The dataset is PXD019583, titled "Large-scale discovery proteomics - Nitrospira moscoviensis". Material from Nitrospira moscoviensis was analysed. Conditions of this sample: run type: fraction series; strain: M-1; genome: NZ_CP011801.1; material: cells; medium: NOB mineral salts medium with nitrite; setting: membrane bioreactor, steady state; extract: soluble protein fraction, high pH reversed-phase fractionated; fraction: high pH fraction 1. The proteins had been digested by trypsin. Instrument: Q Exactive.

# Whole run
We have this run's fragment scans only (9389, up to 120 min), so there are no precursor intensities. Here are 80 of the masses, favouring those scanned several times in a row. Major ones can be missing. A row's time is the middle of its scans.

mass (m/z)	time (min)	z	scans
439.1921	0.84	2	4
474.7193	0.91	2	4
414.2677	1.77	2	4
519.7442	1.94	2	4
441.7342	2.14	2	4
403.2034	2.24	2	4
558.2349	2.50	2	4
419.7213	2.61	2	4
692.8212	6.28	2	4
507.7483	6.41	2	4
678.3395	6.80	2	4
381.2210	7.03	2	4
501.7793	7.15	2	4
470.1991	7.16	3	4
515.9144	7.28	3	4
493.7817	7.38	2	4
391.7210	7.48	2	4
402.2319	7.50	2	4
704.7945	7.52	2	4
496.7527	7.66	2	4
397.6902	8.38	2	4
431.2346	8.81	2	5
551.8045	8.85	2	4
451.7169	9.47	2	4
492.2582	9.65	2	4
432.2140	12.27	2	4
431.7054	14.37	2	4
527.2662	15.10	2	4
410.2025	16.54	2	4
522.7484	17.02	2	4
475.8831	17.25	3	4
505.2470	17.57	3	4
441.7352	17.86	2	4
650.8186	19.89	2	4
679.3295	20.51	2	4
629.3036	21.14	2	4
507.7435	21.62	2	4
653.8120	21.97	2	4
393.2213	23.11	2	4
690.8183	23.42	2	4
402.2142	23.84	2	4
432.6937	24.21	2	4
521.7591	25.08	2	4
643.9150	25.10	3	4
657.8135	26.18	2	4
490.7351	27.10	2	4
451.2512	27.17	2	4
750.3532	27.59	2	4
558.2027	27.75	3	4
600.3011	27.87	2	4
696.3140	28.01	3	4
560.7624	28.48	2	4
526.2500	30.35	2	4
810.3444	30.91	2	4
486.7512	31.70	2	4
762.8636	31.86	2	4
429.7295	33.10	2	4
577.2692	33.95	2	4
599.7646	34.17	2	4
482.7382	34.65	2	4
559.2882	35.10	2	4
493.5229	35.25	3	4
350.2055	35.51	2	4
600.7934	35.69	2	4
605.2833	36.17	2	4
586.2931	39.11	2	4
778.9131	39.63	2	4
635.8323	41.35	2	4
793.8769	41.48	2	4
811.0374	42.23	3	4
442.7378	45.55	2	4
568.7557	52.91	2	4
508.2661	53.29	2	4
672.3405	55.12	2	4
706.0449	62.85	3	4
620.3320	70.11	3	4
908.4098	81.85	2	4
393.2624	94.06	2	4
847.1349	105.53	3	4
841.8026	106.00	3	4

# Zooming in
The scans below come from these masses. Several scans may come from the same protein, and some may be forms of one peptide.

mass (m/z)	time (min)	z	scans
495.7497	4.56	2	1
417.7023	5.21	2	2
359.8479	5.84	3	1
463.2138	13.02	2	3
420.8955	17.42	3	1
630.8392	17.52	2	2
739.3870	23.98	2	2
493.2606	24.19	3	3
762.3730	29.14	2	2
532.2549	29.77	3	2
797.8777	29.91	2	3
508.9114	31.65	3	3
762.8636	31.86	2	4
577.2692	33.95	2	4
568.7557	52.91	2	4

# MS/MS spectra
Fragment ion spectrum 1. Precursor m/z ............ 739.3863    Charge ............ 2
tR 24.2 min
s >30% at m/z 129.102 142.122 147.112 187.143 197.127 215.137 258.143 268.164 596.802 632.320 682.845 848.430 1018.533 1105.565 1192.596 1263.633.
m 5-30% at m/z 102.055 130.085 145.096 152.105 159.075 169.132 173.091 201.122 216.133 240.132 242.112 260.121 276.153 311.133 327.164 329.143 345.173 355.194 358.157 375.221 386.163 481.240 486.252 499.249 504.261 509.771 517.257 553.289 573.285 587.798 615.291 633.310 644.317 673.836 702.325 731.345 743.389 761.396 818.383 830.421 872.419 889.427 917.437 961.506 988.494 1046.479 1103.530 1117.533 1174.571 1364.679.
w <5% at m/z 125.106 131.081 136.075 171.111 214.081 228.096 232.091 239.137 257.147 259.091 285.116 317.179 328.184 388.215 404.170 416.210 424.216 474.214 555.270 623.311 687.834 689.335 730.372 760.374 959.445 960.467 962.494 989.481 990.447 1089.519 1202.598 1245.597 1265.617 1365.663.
Labelled peaks: 147.112 is y1; 276.153 is y2; 375.221 is y3; 504.261 is y4; 633.310 is y5; 761.396 is y6; 848.430 is y7; 961.506 is y8; 1018.533 is y9; 509.771 is y9²⁺; 1105.565 is y10; 553.289 is y10²⁺; 1192.596 is y11; 596.802 is y11²⁺; 1263.633 is y12; 632.320 is y12²⁺; 1364.679 is y13; 682.845 is y13²⁺; 215.137 is b2; 517.257 is b6; 129.102 is y1-H2O; 130.085 is y1-NH3; 258.143 is y2-H2O; 486.252 is y4-H2O; 615.291 is y5-H2O; 743.389 is y6-H2O; 830.421 is y7-H2O; 416.210 is y7-NH3²⁺; 587.798 is y11-H2O²⁺; 623.311 is y12-H2O²⁺; 673.836 is y13-H2O²⁺; 197.127 is b2-H2O; 268.164 is b3-H2O; 355.194 is b4-H2O; 499.249 is b6-H2O; 187.143 is a2; 131.081 is internal AS-CO; 145.096 is internal TA-CO; 159.075 is internal AS; 171.111 is internal GL; 173.091 is internal TA; 201.122 is internal LS; 214.081 is internal SSG-H2O; 216.133 is internal SK; 232.091 is internal SSG; 242.112 is internal TAS-H2O; 259.091 is internal EE; 260.121 is internal TAS; 327.164 is internal SKE-H2O; 345.173 is internal SKE; 358.157 is internal EEV; 474.214 is internal SKEE; 102.055 is imm(E)
Assignment: ITASSGLSKEEVEK
Confidence in the match: 0.99
Other possibilities: none in contention
Source protein: Chaperone protein DnaK (dnaK, A0A0K2GDF1)

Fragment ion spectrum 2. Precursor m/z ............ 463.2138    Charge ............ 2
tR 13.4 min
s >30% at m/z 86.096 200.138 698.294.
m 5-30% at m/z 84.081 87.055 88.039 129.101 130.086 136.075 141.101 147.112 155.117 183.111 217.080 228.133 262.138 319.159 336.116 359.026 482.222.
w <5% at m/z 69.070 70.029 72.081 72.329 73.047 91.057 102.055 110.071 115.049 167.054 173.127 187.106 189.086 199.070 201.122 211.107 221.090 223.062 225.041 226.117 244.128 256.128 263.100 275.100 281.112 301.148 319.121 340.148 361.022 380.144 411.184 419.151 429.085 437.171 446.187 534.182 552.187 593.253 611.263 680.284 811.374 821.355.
Labelled peaks: 147.112 is y1; 262.138 is y2; 319.159 is y3; 482.222 is y4; 611.263 is y5; 698.294 is y6; 811.374 is y7; 228.133 is b2; 129.101 is y1-H2O; 130.086 is y1-NH3; 244.128 is y2-H2O; 301.148 is y3-H2O; 593.253 is y5-H2O; 680.284 is y6-H2O; 211.107 is b2-NH3; 87.055 is a1; 200.138 is a2; 173.127 is internal IS-CO; 183.111 is internal IS-H2O; 189.086 is internal SE-CO; 199.070 is internal SE-H2O; 201.122 is internal IS; 217.080 is internal SE; 221.090 is internal YG; 336.116 is internal YGD; 380.144 is internal SEY; 84.081 is imm(K-NH3); 86.096 is imm(L/I); 88.039 is imm(D); 102.055 is imm(E); 136.075 is imm(Y)
Assignment: NISEYGDK
Confidence in the match: 0.99
Other possibilities: none in contention
Source protein: Chaperone protein DnaK (dnaK, A0A0K2GDF1)

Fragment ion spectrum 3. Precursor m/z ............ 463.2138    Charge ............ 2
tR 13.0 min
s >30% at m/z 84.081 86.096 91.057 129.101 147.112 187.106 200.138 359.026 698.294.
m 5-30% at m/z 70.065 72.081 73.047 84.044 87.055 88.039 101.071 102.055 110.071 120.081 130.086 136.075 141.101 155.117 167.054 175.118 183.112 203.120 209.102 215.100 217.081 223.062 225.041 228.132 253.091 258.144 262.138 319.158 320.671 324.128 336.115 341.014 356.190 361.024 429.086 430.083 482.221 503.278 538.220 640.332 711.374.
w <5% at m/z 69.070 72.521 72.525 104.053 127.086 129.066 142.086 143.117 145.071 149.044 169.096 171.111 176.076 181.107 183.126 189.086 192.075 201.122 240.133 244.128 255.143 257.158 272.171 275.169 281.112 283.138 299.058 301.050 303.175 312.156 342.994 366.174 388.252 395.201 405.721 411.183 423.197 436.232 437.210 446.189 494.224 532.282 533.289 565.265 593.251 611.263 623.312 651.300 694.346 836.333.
The same precursor as scan 2 and at about the same time. The peaks in common include that scan's b2, y1, y2, y3, y4, y5 and y6.
Labelled peaks: 147.112 is y1; 262.138 is y2; 319.158 is y3; 482.221 is y4; 611.263 is y5; 698.294 is y6; 228.132 is b2; 129.101 is y1-H2O; 130.086 is y1-NH3; 244.128 is y2-H2O; 593.251 is y5-H2O; 87.055 is a1; 200.138 is a2; 336.115 is internal YGD; 84.044 is imm(E-H2O); 84.081 is imm(K-NH3); 86.096 is imm(L/I); 88.039 is imm(D); 102.055 is imm(E); 136.075 is imm(Y)
Assignment: NISEYGDK
Confidence in the match: 0.99
Other possibilities: none in contention
Source protein: Chaperone protein DnaK (dnaK, A0A0K2GDF1)

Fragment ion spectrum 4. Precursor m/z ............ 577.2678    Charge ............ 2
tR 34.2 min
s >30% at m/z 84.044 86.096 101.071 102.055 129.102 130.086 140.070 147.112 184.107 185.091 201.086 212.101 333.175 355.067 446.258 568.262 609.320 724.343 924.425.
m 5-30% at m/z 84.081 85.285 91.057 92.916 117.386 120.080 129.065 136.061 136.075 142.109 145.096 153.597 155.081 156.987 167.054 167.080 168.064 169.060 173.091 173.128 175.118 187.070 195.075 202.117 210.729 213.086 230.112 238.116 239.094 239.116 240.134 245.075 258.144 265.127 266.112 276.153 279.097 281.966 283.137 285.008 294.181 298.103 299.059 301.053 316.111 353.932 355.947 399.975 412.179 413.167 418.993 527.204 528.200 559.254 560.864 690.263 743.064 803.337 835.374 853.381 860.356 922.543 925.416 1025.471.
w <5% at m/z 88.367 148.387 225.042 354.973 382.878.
Labelled peaks: 147.112 is y1; 276.153 is y2; 333.175 is y3; 446.258 is y4; 609.320 is y5; 724.343 is y6; 853.381 is y7; 924.425 is y8; 1025.471 is y9; 230.112 is b2; 129.102 is y1-H2O; 130.086 is y1-NH3; 258.144 is y2-H2O; 835.374 is y7-H2O; 212.101 is b2-H2O; 213.086 is b2-NH3; 283.137 is b3-H2O; 412.179 is b4-H2O; 413.167 is b4-NH3; 527.204 is b5-H2O; 690.263 is b6-H2O; 101.071 is a1; 202.117 is a2; 568.262 is prec-H2O²⁺; 145.096 is internal TA-CO; 155.081 is internal TA-H2O; 169.060 is internal GE-H2O; 173.091 is internal TA; 187.070 is internal GE; 201.086 is internal AE; 245.075 is internal ED; 279.097 is internal DY; 298.103 is internal AED-H2O; 316.111 is internal AED; 84.044 is imm(E-H2O); 84.081 is imm(K-NH3); 86.096 is imm(L/I); 102.055 is imm(E); 136.075 is imm(Y)
Assignment: QTAEDYLGEK
Confidence in the match: 0.99
Other possibilities: none in contention
Source protein: Chaperone protein DnaK (dnaK, A0A0K2GDF1)

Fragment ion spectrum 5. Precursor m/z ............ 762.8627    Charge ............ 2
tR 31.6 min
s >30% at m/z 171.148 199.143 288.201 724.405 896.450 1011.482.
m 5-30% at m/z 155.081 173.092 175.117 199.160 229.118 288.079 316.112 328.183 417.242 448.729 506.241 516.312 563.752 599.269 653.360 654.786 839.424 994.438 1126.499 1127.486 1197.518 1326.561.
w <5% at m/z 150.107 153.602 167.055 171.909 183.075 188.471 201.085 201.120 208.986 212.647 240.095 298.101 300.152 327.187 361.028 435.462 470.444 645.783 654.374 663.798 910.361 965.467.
Labelled peaks: 175.117 is y1; 288.201 is y2; 417.242 is y3; 516.312 is y4; 653.360 is y5; 724.405 is y6; 839.424 is y7; 896.450 is y8; 448.729 is y8²⁺; 1011.482 is y9; 506.241 is y9²⁺; 1126.499 is y10; 563.752 is y10²⁺; 599.269 is y11²⁺; 1326.561 is y12; 663.798 is y12²⁺; 199.143 is b2; 328.183 is b3; 994.438 is y9-NH3; 654.786 is y12-H2O²⁺; 171.148 is a2; 173.092 is internal EA-CO; 183.075 is internal EA-H2O; 201.085 is internal EA; 201.120 is internal VE-CO; 229.118 is internal VE; 288.079 is internal DN[+0.9840]G; 298.101 is internal EAD-H2O; 300.152 is internal VEA; 316.112 is internal EAD
Assignment: VVEADN[+0.9840]GDAHVELR
Confidence in the match: 0.99
Other possibilities: none in contention
Source protein: Chaperone protein DnaK (dnaK, A0A0K2GDF1)

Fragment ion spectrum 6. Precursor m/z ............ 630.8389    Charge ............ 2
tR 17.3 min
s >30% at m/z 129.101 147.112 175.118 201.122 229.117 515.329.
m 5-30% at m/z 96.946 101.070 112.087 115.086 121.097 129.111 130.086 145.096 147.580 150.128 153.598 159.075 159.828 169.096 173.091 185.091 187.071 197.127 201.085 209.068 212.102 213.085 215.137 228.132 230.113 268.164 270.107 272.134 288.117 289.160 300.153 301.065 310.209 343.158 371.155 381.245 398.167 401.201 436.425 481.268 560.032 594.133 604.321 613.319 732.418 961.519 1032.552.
Labelled peaks: 147.112 is y1; 604.321 is y5; 732.418 is y6; 961.519 is y8; 481.268 is y8²⁺; 1032.552 is y9; 229.117 is b2; 300.153 is b3; 401.201 is b4; 129.101 is y1-H2O; 130.086 is y1-NH3; 201.122 is a2; 101.070 is imm(Q)
Assignment: DLATQKEQSIK
Confidence in the match: 0.99
Other possibilities: none in contention
Source protein: Chaperone protein DnaK (dnaK, A0A0K2GDF1)

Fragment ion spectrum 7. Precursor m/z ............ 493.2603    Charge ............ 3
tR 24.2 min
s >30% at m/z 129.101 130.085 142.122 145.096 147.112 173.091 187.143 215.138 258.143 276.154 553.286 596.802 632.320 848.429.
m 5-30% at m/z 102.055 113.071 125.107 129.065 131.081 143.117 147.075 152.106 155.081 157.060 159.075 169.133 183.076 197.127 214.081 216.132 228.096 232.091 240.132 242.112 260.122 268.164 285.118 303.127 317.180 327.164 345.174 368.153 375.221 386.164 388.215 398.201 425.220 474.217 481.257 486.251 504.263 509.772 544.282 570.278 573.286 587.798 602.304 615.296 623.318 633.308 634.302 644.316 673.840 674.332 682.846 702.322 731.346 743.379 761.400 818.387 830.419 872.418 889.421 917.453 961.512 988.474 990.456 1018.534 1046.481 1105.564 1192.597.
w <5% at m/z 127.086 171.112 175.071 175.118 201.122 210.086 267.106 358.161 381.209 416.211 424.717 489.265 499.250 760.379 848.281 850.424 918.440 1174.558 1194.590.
Same neutral mass as scan 1, at another charge and at about the same time. Shared peaks include scan 1's y9, y9²⁺, y10, y10²⁺, y11, y11²⁺, y12²⁺ and y13²⁺.
Labelled peaks: 147.112 is y1; 276.154 is y2; 375.221 is y3; 504.263 is y4; 633.308 is y5; 761.400 is y6; 848.429 is y7; 424.717 is y7²⁺; 961.512 is y8; 481.257 is y8²⁺; 1018.534 is y9; 509.772 is y9²⁺; 1105.564 is y10; 553.286 is y10²⁺; 1192.597 is y11; 596.802 is y11²⁺; 398.201 is y11³⁺; 632.320 is y12²⁺; 682.846 is y13²⁺; 215.138 is b2; 129.101 is y1-H2O; 130.085 is y1-NH3; 258.143 is y2-H2O; 486.251 is y4-H2O; 615.296 is y5-H2O; 830.419 is y7-H2O; 544.282 is y10-H2O²⁺; 587.798 is y11-H2O²⁺; 623.318 is y12-H2O²⁺; 673.840 is y13-H2O²⁺; 674.332 is y13-NH3²⁺; 197.127 is b2-H2O; 268.164 is b3-H2O; 499.250 is b6-H2O; 187.143 is a2; 131.081 is internal AS-CO; 143.117 is internal GL-CO; 145.096 is internal TA-CO; 147.075 is internal SS-CO; 155.081 is internal TA-H2O; 157.060 is internal SS-H2O; 159.075 is internal AS; 171.112 is internal GL; 173.091 is internal TA; 175.071 is internal SS; 201.122 is internal LS; 214.081 is internal SSG-H2O; 216.132 is internal SK; 232.091 is internal SSG; 242.112 is internal TAS-H2O; 260.122 is internal TAS; 303.127 is internal ASSG; 327.164 is internal SKE-H2O; 345.174 is internal SKE; 358.161 is internal EEV; 474.217 is internal SKEE; 102.055 is imm(E)
Assignment: ITASSGLSKEEVEK
Confidence in the match: 0.99
Other possibilities: none in contention
Source protein: Chaperone protein DnaK (dnaK, A0A0K2GDF1)

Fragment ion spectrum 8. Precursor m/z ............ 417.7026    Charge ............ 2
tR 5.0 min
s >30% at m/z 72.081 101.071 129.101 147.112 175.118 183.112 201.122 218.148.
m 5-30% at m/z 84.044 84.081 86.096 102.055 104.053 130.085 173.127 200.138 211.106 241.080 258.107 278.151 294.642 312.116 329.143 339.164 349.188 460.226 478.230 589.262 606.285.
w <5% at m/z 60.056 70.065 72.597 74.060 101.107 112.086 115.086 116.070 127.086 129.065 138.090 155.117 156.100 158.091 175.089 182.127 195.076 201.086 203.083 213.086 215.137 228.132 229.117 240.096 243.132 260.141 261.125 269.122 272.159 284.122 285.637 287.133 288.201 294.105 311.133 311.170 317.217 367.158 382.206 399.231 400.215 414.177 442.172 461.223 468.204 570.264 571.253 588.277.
Labelled peaks: 147.112 is y1; 278.151 is y2; 349.188 is y3; 478.230 is y4; 606.285 is y5; 229.117 is b2; 129.101 is y1-H2O; 130.085 is y1-NH3; 260.141 is y2-H2O; 261.125 is y2-NH3; 588.277 is y5-H2O; 589.262 is y5-NH3; 294.642 is y5-H2O²⁺; 211.106 is b2-H2O; 339.164 is b3-H2O; 468.204 is b4-H2O; 102.055 is a1; 201.122 is a2; 311.133 is internal QEA-H2O; 329.143 is internal QEA; 72.081 is imm(V); 84.044 is imm(E-H2O); 84.081 is imm(K-NH3); 101.071 is imm(Q); 101.107 is imm(K); 104.053 is imm(M)
Assignment: EVQEAMK
Confidence in the match: 0.99
Other possibilities: none in contention
Source protein: Chaperone protein DnaK (dnaK, A0A0K2GDF1)

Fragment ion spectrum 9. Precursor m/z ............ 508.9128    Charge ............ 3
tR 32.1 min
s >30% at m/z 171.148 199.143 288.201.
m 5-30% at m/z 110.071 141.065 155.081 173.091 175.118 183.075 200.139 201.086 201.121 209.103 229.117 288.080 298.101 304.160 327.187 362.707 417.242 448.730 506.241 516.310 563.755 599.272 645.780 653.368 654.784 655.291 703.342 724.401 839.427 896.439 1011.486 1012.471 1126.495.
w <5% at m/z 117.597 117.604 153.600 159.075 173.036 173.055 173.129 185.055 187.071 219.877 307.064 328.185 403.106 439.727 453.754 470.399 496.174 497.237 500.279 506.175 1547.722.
The same neutral mass as scan 5, at another charge and at about the same time. Shared peaks include scan 5's y7, y8, y8²⁺, y9, y9²⁺, y10, y10²⁺ and y11²⁺.
Labelled peaks: 175.118 is y1; 288.201 is y2; 417.242 is y3; 516.310 is y4; 653.368 is y5; 327.187 is y5²⁺; 724.401 is y6; 362.707 is y6²⁺; 839.427 is y7; 896.439 is y8; 448.730 is y8²⁺; 1011.486 is y9; 506.241 is y9²⁺; 1126.495 is y10; 563.755 is y10²⁺; 599.272 is y11²⁺; 199.143 is b2; 328.185 is b3; 439.727 is y8-H2O²⁺; 497.237 is y9-H2O²⁺; 654.784 is y12-H2O²⁺; 655.291 is y12-NH3²⁺; 171.148 is a2; 159.075 is internal AD-CO; 173.055 is internal N[+0.9840]G; 173.091 is internal EA-CO; 183.075 is internal EA-H2O; 187.071 is internal AD; 201.086 is internal EA; 201.121 is internal VE-CO; 209.103 is internal AH; 229.117 is internal VE; 288.080 is internal DN[+0.9840]G; 403.106 is internal DN[+0.9840]GD; 110.071 is imm(H)
Assignment: VVEADN[+0.9840]GDAHVELR
Confidence in the match: 0.99
Other possibilities: none in contention
Source protein: Chaperone protein DnaK (dnaK, A0A0K2GDF1)

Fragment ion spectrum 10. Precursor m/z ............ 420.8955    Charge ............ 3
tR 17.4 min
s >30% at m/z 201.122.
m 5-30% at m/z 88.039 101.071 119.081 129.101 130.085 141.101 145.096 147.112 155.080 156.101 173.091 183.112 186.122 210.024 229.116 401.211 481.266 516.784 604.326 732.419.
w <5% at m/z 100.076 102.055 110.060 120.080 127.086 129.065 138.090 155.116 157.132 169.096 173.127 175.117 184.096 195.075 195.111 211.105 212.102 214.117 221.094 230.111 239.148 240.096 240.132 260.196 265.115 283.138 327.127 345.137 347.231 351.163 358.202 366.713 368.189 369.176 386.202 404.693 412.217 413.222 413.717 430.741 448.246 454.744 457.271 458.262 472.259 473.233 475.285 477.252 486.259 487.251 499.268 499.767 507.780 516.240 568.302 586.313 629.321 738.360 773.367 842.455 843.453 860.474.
Same neutral mass as scan 6, at another charge and at about the same time. Shared peaks include scan 6's b2, y1, y5, y6 and y8²⁺.
Labelled peaks: 147.112 is y1; 260.196 is y2; 475.285 is y4; 604.326 is y5; 732.419 is y6; 366.713 is y6²⁺; 860.474 is y7; 430.741 is y7²⁺; 481.266 is y8²⁺; 516.784 is y9²⁺; 229.116 is b2; 129.101 is y1-H2O; 130.085 is y1-NH3; 457.271 is y4-H2O; 458.262 is y4-NH3; 586.313 is y5-H2O; 358.202 is y6-NH3²⁺; 843.453 is y7-NH3; 472.259 is y8-H2O²⁺; 507.780 is y9-H2O²⁺; 211.105 is b2-H2O; 88.039 is a1; 201.122 is a2; 145.096 is internal AT-CO; 155.080 is internal AT-H2O; 173.091 is internal AT; 212.102 is internal TQ-H2O; 230.111 is internal TQ; 327.127 is internal EQS-H2O; 345.137 is internal EQS; 368.189 is internal QKE-H2O; 386.202 is internal QKE; 473.233 is internal KEQS; 487.251 is internal TQKE; 101.071 is imm(Q); 102.055 is imm(E)
Assignment: DLATQKEQSIK
Confidence in the match: 0.99
Other possibilities: none in contention
Source protein: Chaperone protein DnaK (dnaK, A0A0K2GDF1)

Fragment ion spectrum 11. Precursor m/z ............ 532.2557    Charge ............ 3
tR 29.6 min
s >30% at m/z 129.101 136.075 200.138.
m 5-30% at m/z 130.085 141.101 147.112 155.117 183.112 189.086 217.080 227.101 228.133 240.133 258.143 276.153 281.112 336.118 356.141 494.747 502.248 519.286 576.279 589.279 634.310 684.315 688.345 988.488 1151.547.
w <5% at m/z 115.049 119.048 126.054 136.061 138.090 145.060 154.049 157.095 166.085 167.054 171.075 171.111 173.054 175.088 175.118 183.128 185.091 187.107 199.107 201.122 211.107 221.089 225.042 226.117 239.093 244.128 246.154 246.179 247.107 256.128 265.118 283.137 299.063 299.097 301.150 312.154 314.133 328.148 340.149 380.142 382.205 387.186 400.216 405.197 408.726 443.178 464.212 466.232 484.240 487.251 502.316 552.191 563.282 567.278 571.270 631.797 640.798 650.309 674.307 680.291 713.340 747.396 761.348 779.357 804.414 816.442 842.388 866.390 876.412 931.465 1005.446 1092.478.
Compared with scan 2, the neutral mass is about 669.33 Da heavier. The peaks in common include scan 2's b2 and y1. Moved by the same mass: scan 2's y2 to 931.465 (y8 here), y3 to 988.488 (y9 here), y4 to 1151.547 (y10 here).
Labelled peaks: 147.112 is y1; 276.153 is y2; 405.197 is y3; 502.248 is y4; 589.279 is y5; 688.345 is y6; 816.442 is y7; 408.726 is y7²⁺; 931.465 is y8; 466.232 is y8²⁺; 988.488 is y9; 494.747 is y9²⁺; 1151.547 is y10; 576.279 is y10²⁺; 640.798 is y11²⁺; 684.315 is y12²⁺; 228.133 is b2; 129.101 is y1-H2O; 130.085 is y1-NH3; 258.143 is y2-H2O; 387.186 is y3-H2O; 484.240 is y4-H2O; 571.270 is y5-H2O; 567.278 is y10-H2O²⁺; 631.797 is y11-H2O²⁺; 211.107 is b2-NH3; 200.138 is a2; 145.060 is internal GD-CO; 157.095 is internal SP-CO; 173.054 is internal GD; 183.112 is internal IS-H2O; 185.091 is internal SP; 187.107 is internal VS; 189.086 is internal SE-CO; 199.107 is internal PE-CO; 201.122 is internal IS; 217.080 is internal SE; 221.089 is internal YG; 227.101 is internal PE; 244.128 is internal DK; 301.150 is internal GDK; 314.133 is internal SPE; 336.118 is internal YGD; 356.141 is internal PEE; 380.142 is internal SEY; 400.216 is internal GDKV; 464.212 is internal YGDK; 136.075 is imm(Y)
Assignment: NISEYGDKVSPEEK
Confidence in the match: 0.99
Other possibilities: none in contention
Source protein: Chaperone protein DnaK (dnaK, A0A0K2GDF1)

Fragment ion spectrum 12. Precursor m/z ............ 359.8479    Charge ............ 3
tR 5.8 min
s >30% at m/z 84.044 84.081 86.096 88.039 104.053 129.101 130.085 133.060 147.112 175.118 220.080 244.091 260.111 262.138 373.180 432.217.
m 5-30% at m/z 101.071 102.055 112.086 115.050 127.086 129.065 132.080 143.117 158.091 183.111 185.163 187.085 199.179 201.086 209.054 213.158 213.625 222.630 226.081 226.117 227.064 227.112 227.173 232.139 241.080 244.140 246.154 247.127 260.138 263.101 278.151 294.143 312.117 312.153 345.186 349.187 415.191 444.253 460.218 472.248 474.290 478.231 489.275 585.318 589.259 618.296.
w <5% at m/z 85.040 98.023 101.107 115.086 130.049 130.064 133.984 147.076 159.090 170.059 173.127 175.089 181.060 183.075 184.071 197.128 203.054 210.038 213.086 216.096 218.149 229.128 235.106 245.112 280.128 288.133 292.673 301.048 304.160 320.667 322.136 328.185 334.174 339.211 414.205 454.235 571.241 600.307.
Against scan 8, this peptide measures about 243.13 Da heavier. Recurring here: that scan's y1, y2, y3 and y4. Moved by the same mass: that scan's b2 to 472.248 (b4 here).
Labelled peaks: 147.112 is y1; 278.151 is y2; 349.187 is y3; 478.231 is y4; 244.140 is b2; 373.180 is b3; 472.248 is b4; 600.307 is b5; 129.101 is y1-H2O; 130.085 is y1-NH3; 460.218 is y4-H2O; 589.259 is y5-NH3; 227.112 is b2-NH3; 454.235 is b4-H2O; 345.186 is a3; 444.253 is a4; 84.044 is imm(E-H2O); 84.081 is imm(K-NH3); 101.071 is imm(Q); 101.107 is imm(K); 102.055 is imm(E); 104.053 is imm(M); 112.086 is imm(R-NH3)
Assignment: SREVQEAMK
Confidence in the match: 0.99
Other possibilities: none in contention
Source protein: Chaperone protein DnaK (dnaK, A0A0K2GDF1)

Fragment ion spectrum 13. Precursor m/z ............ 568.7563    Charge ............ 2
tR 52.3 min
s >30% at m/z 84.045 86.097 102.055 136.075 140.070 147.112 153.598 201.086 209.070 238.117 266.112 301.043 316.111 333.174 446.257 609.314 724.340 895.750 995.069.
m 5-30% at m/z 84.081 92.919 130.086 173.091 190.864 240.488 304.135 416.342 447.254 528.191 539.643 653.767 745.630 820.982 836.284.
Against scan 4, this peptide measures about 17.02 Da lighter. The peaks in common include that scan's y1, y3, y4, y5 and y6.
Labelled peaks: 147.112 is y1; 333.174 is y3; 446.257 is y4; 609.314 is y5; 724.340 is y6; 528.191 is b5; 130.086 is y1-NH3; 266.112 is b3-H2O; 84.045 is a1; 173.091 is internal TA; 201.086 is internal AE; 316.111 is internal AED; 84.081 is imm(K-NH3); 86.097 is imm(L/I); 102.055 is imm(E); 136.075 is imm(Y)
Assignment: [-17.0265]-QTAEDYLGEK
Confidence in the match: 0.99
Other possibilities: none in contention
Source protein: Chaperone protein DnaK (dnaK, A0A0K2GDF1)

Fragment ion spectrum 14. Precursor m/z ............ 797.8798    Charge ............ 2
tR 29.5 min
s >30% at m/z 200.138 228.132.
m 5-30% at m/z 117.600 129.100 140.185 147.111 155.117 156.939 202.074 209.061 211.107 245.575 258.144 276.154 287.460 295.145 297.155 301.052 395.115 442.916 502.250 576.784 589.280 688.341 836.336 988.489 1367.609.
The same neutral mass as scan 11, in a different charge state and at about the same time. Recurring here: that scan's b2, y1, y2, y4, y5, y6 and y9.
Labelled peaks: 147.111 is y1; 276.154 is y2; 502.250 is y4; 589.280 is y5; 688.341 is y6; 988.489 is y9; 1367.609 is y12; 228.132 is b2; 129.100 is y1-H2O; 258.144 is y2-H2O; 211.107 is b2-NH3; 297.155 is b3-H2O; 200.138 is a2
Assignment: NISEYGDKVSPEEK
Confidence in the match: 0.99
Other possibilities: none in contention
Source protein: Chaperone protein DnaK (dnaK, A0A0K2GDF1)

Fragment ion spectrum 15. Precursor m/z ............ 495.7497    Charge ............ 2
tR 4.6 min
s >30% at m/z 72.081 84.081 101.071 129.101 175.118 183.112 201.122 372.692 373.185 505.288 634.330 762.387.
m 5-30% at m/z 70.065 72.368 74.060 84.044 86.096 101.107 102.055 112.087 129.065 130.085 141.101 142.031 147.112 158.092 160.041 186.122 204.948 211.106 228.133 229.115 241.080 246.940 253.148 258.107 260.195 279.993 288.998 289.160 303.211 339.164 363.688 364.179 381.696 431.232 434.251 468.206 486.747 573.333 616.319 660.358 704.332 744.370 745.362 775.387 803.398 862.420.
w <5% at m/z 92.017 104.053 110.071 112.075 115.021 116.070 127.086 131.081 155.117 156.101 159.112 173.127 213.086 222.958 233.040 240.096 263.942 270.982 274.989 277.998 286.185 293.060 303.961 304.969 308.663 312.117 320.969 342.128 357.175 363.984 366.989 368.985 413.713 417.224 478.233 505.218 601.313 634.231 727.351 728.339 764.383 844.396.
Compared with scan 8, the neutral mass is about 156.09 Da heavier. The peaks in common include scan 8's b2. Shifted by that mass: scan 8's y1 to 303.211 (y2 here), y2 to 434.251 (y3 here), y3 to 505.288 (y4 here), y4 to 634.330 (y5 here), y5 to 762.387 (y6 here).
Labelled peaks: 175.118 is y1; 303.211 is y2; 434.251 is y3; 505.288 is y4; 253.148 is y4²⁺; 634.330 is y5; 762.387 is y6; 381.696 is y6²⁺; 431.232 is y7²⁺; 229.115 is b2; 357.175 is b3; 158.092 is y1-NH3; 286.185 is y2-NH3; 417.224 is y3-NH3; 616.319 is y5-H2O; 308.663 is y5-H2O²⁺; 744.370 is y6-H2O; 745.362 is y6-NH3; 372.692 is y6-H2O²⁺; 373.185 is y6-NH3²⁺; 211.106 is b2-H2O; 339.164 is b3-H2O; 468.206 is b4-H2O; 102.055 is a1; 201.122 is a2; 486.747 is prec-H2O²⁺; 228.133 is internal VQ; 240.096 is internal QE-H2O; 258.107 is internal QE; 72.081 is imm(V); 84.044 is imm(E-H2O); 84.081 is imm(K-NH3); 101.071 is imm(Q); 101.107 is imm(K); 104.053 is imm(M); 112.087 is imm(R-NH3)
Assignment: EVQEAMKR
Confidence in the match: 0.90
Other possibilities: none in contention
Source protein: Chaperone protein DnaK (dnaK, A0A0K2GDF1)

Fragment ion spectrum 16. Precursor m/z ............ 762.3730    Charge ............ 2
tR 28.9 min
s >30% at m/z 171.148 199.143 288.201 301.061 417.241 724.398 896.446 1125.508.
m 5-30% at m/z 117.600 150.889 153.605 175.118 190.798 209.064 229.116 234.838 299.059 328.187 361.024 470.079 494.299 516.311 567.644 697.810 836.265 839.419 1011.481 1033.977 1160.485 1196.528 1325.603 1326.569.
Compared with scan 5, the neutral mass is about 0.98 Da lighter. Recurring here: scan 5's b3, y1, y2, y3, y4, y6, y7 and y8. Shifted by that mass: that scan's y10 to 1125.508, y12 to 1325.603.
Labelled peaks: 175.118 is y1; 288.201 is y2; 417.241 is y3; 516.311 is y4; 724.398 is y6; 839.419 is y7; 896.446 is y8; 1125.508 is y10; 1325.603 is y12; 199.143 is b2; 328.187 is b3; 171.148 is a2; 229.116 is internal VE
Assignment: VVEADNGDAHVELR
Confidence in the match: 0.95
Other possibilities: none in contention
Source protein: Chaperone protein DnaK (dnaK, A0A0K2GDF1)

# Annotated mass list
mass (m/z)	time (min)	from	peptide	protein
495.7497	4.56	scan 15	EVQEAMKR	dnaK
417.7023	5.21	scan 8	EVQEAMK	dnaK
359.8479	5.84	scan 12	SREVQEAMK	dnaK
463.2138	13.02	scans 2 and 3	NISEYGDK	dnaK
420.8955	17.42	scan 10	DLATQKEQSIK	dnaK
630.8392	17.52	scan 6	DLATQKEQSIK	dnaK
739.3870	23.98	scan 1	ITASSGLSKEEVEK	dnaK
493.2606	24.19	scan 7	ITASSGLSKEEVEK	dnaK
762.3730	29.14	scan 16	VVEADNGDAHVELR	dnaK
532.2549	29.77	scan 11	NISEYGDKVSPEEK	dnaK
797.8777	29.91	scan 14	NISEYGDKVSPEEK	dnaK
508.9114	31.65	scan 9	VVEADN[+0.9840]GDAHVELR	dnaK
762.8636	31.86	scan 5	VVEADN[+0.9840]GDAHVELR	dnaK
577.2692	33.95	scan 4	QTAEDYLGEK	dnaK
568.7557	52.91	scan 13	[-17.0265]-QTAEDYLGEK	dnaK

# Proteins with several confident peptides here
- Scans 1, 2, 3, 4, 5, 6, 7, 8, 9, 10, 11, 12, 13, 14, 15 and 16: 9 peptides of Chaperone protein DnaK (dnaK, A0A0K2GDF1). These scans cover residues 79-88, 93-106, 125-134, 485-509 and 544-557 of its 639 residues.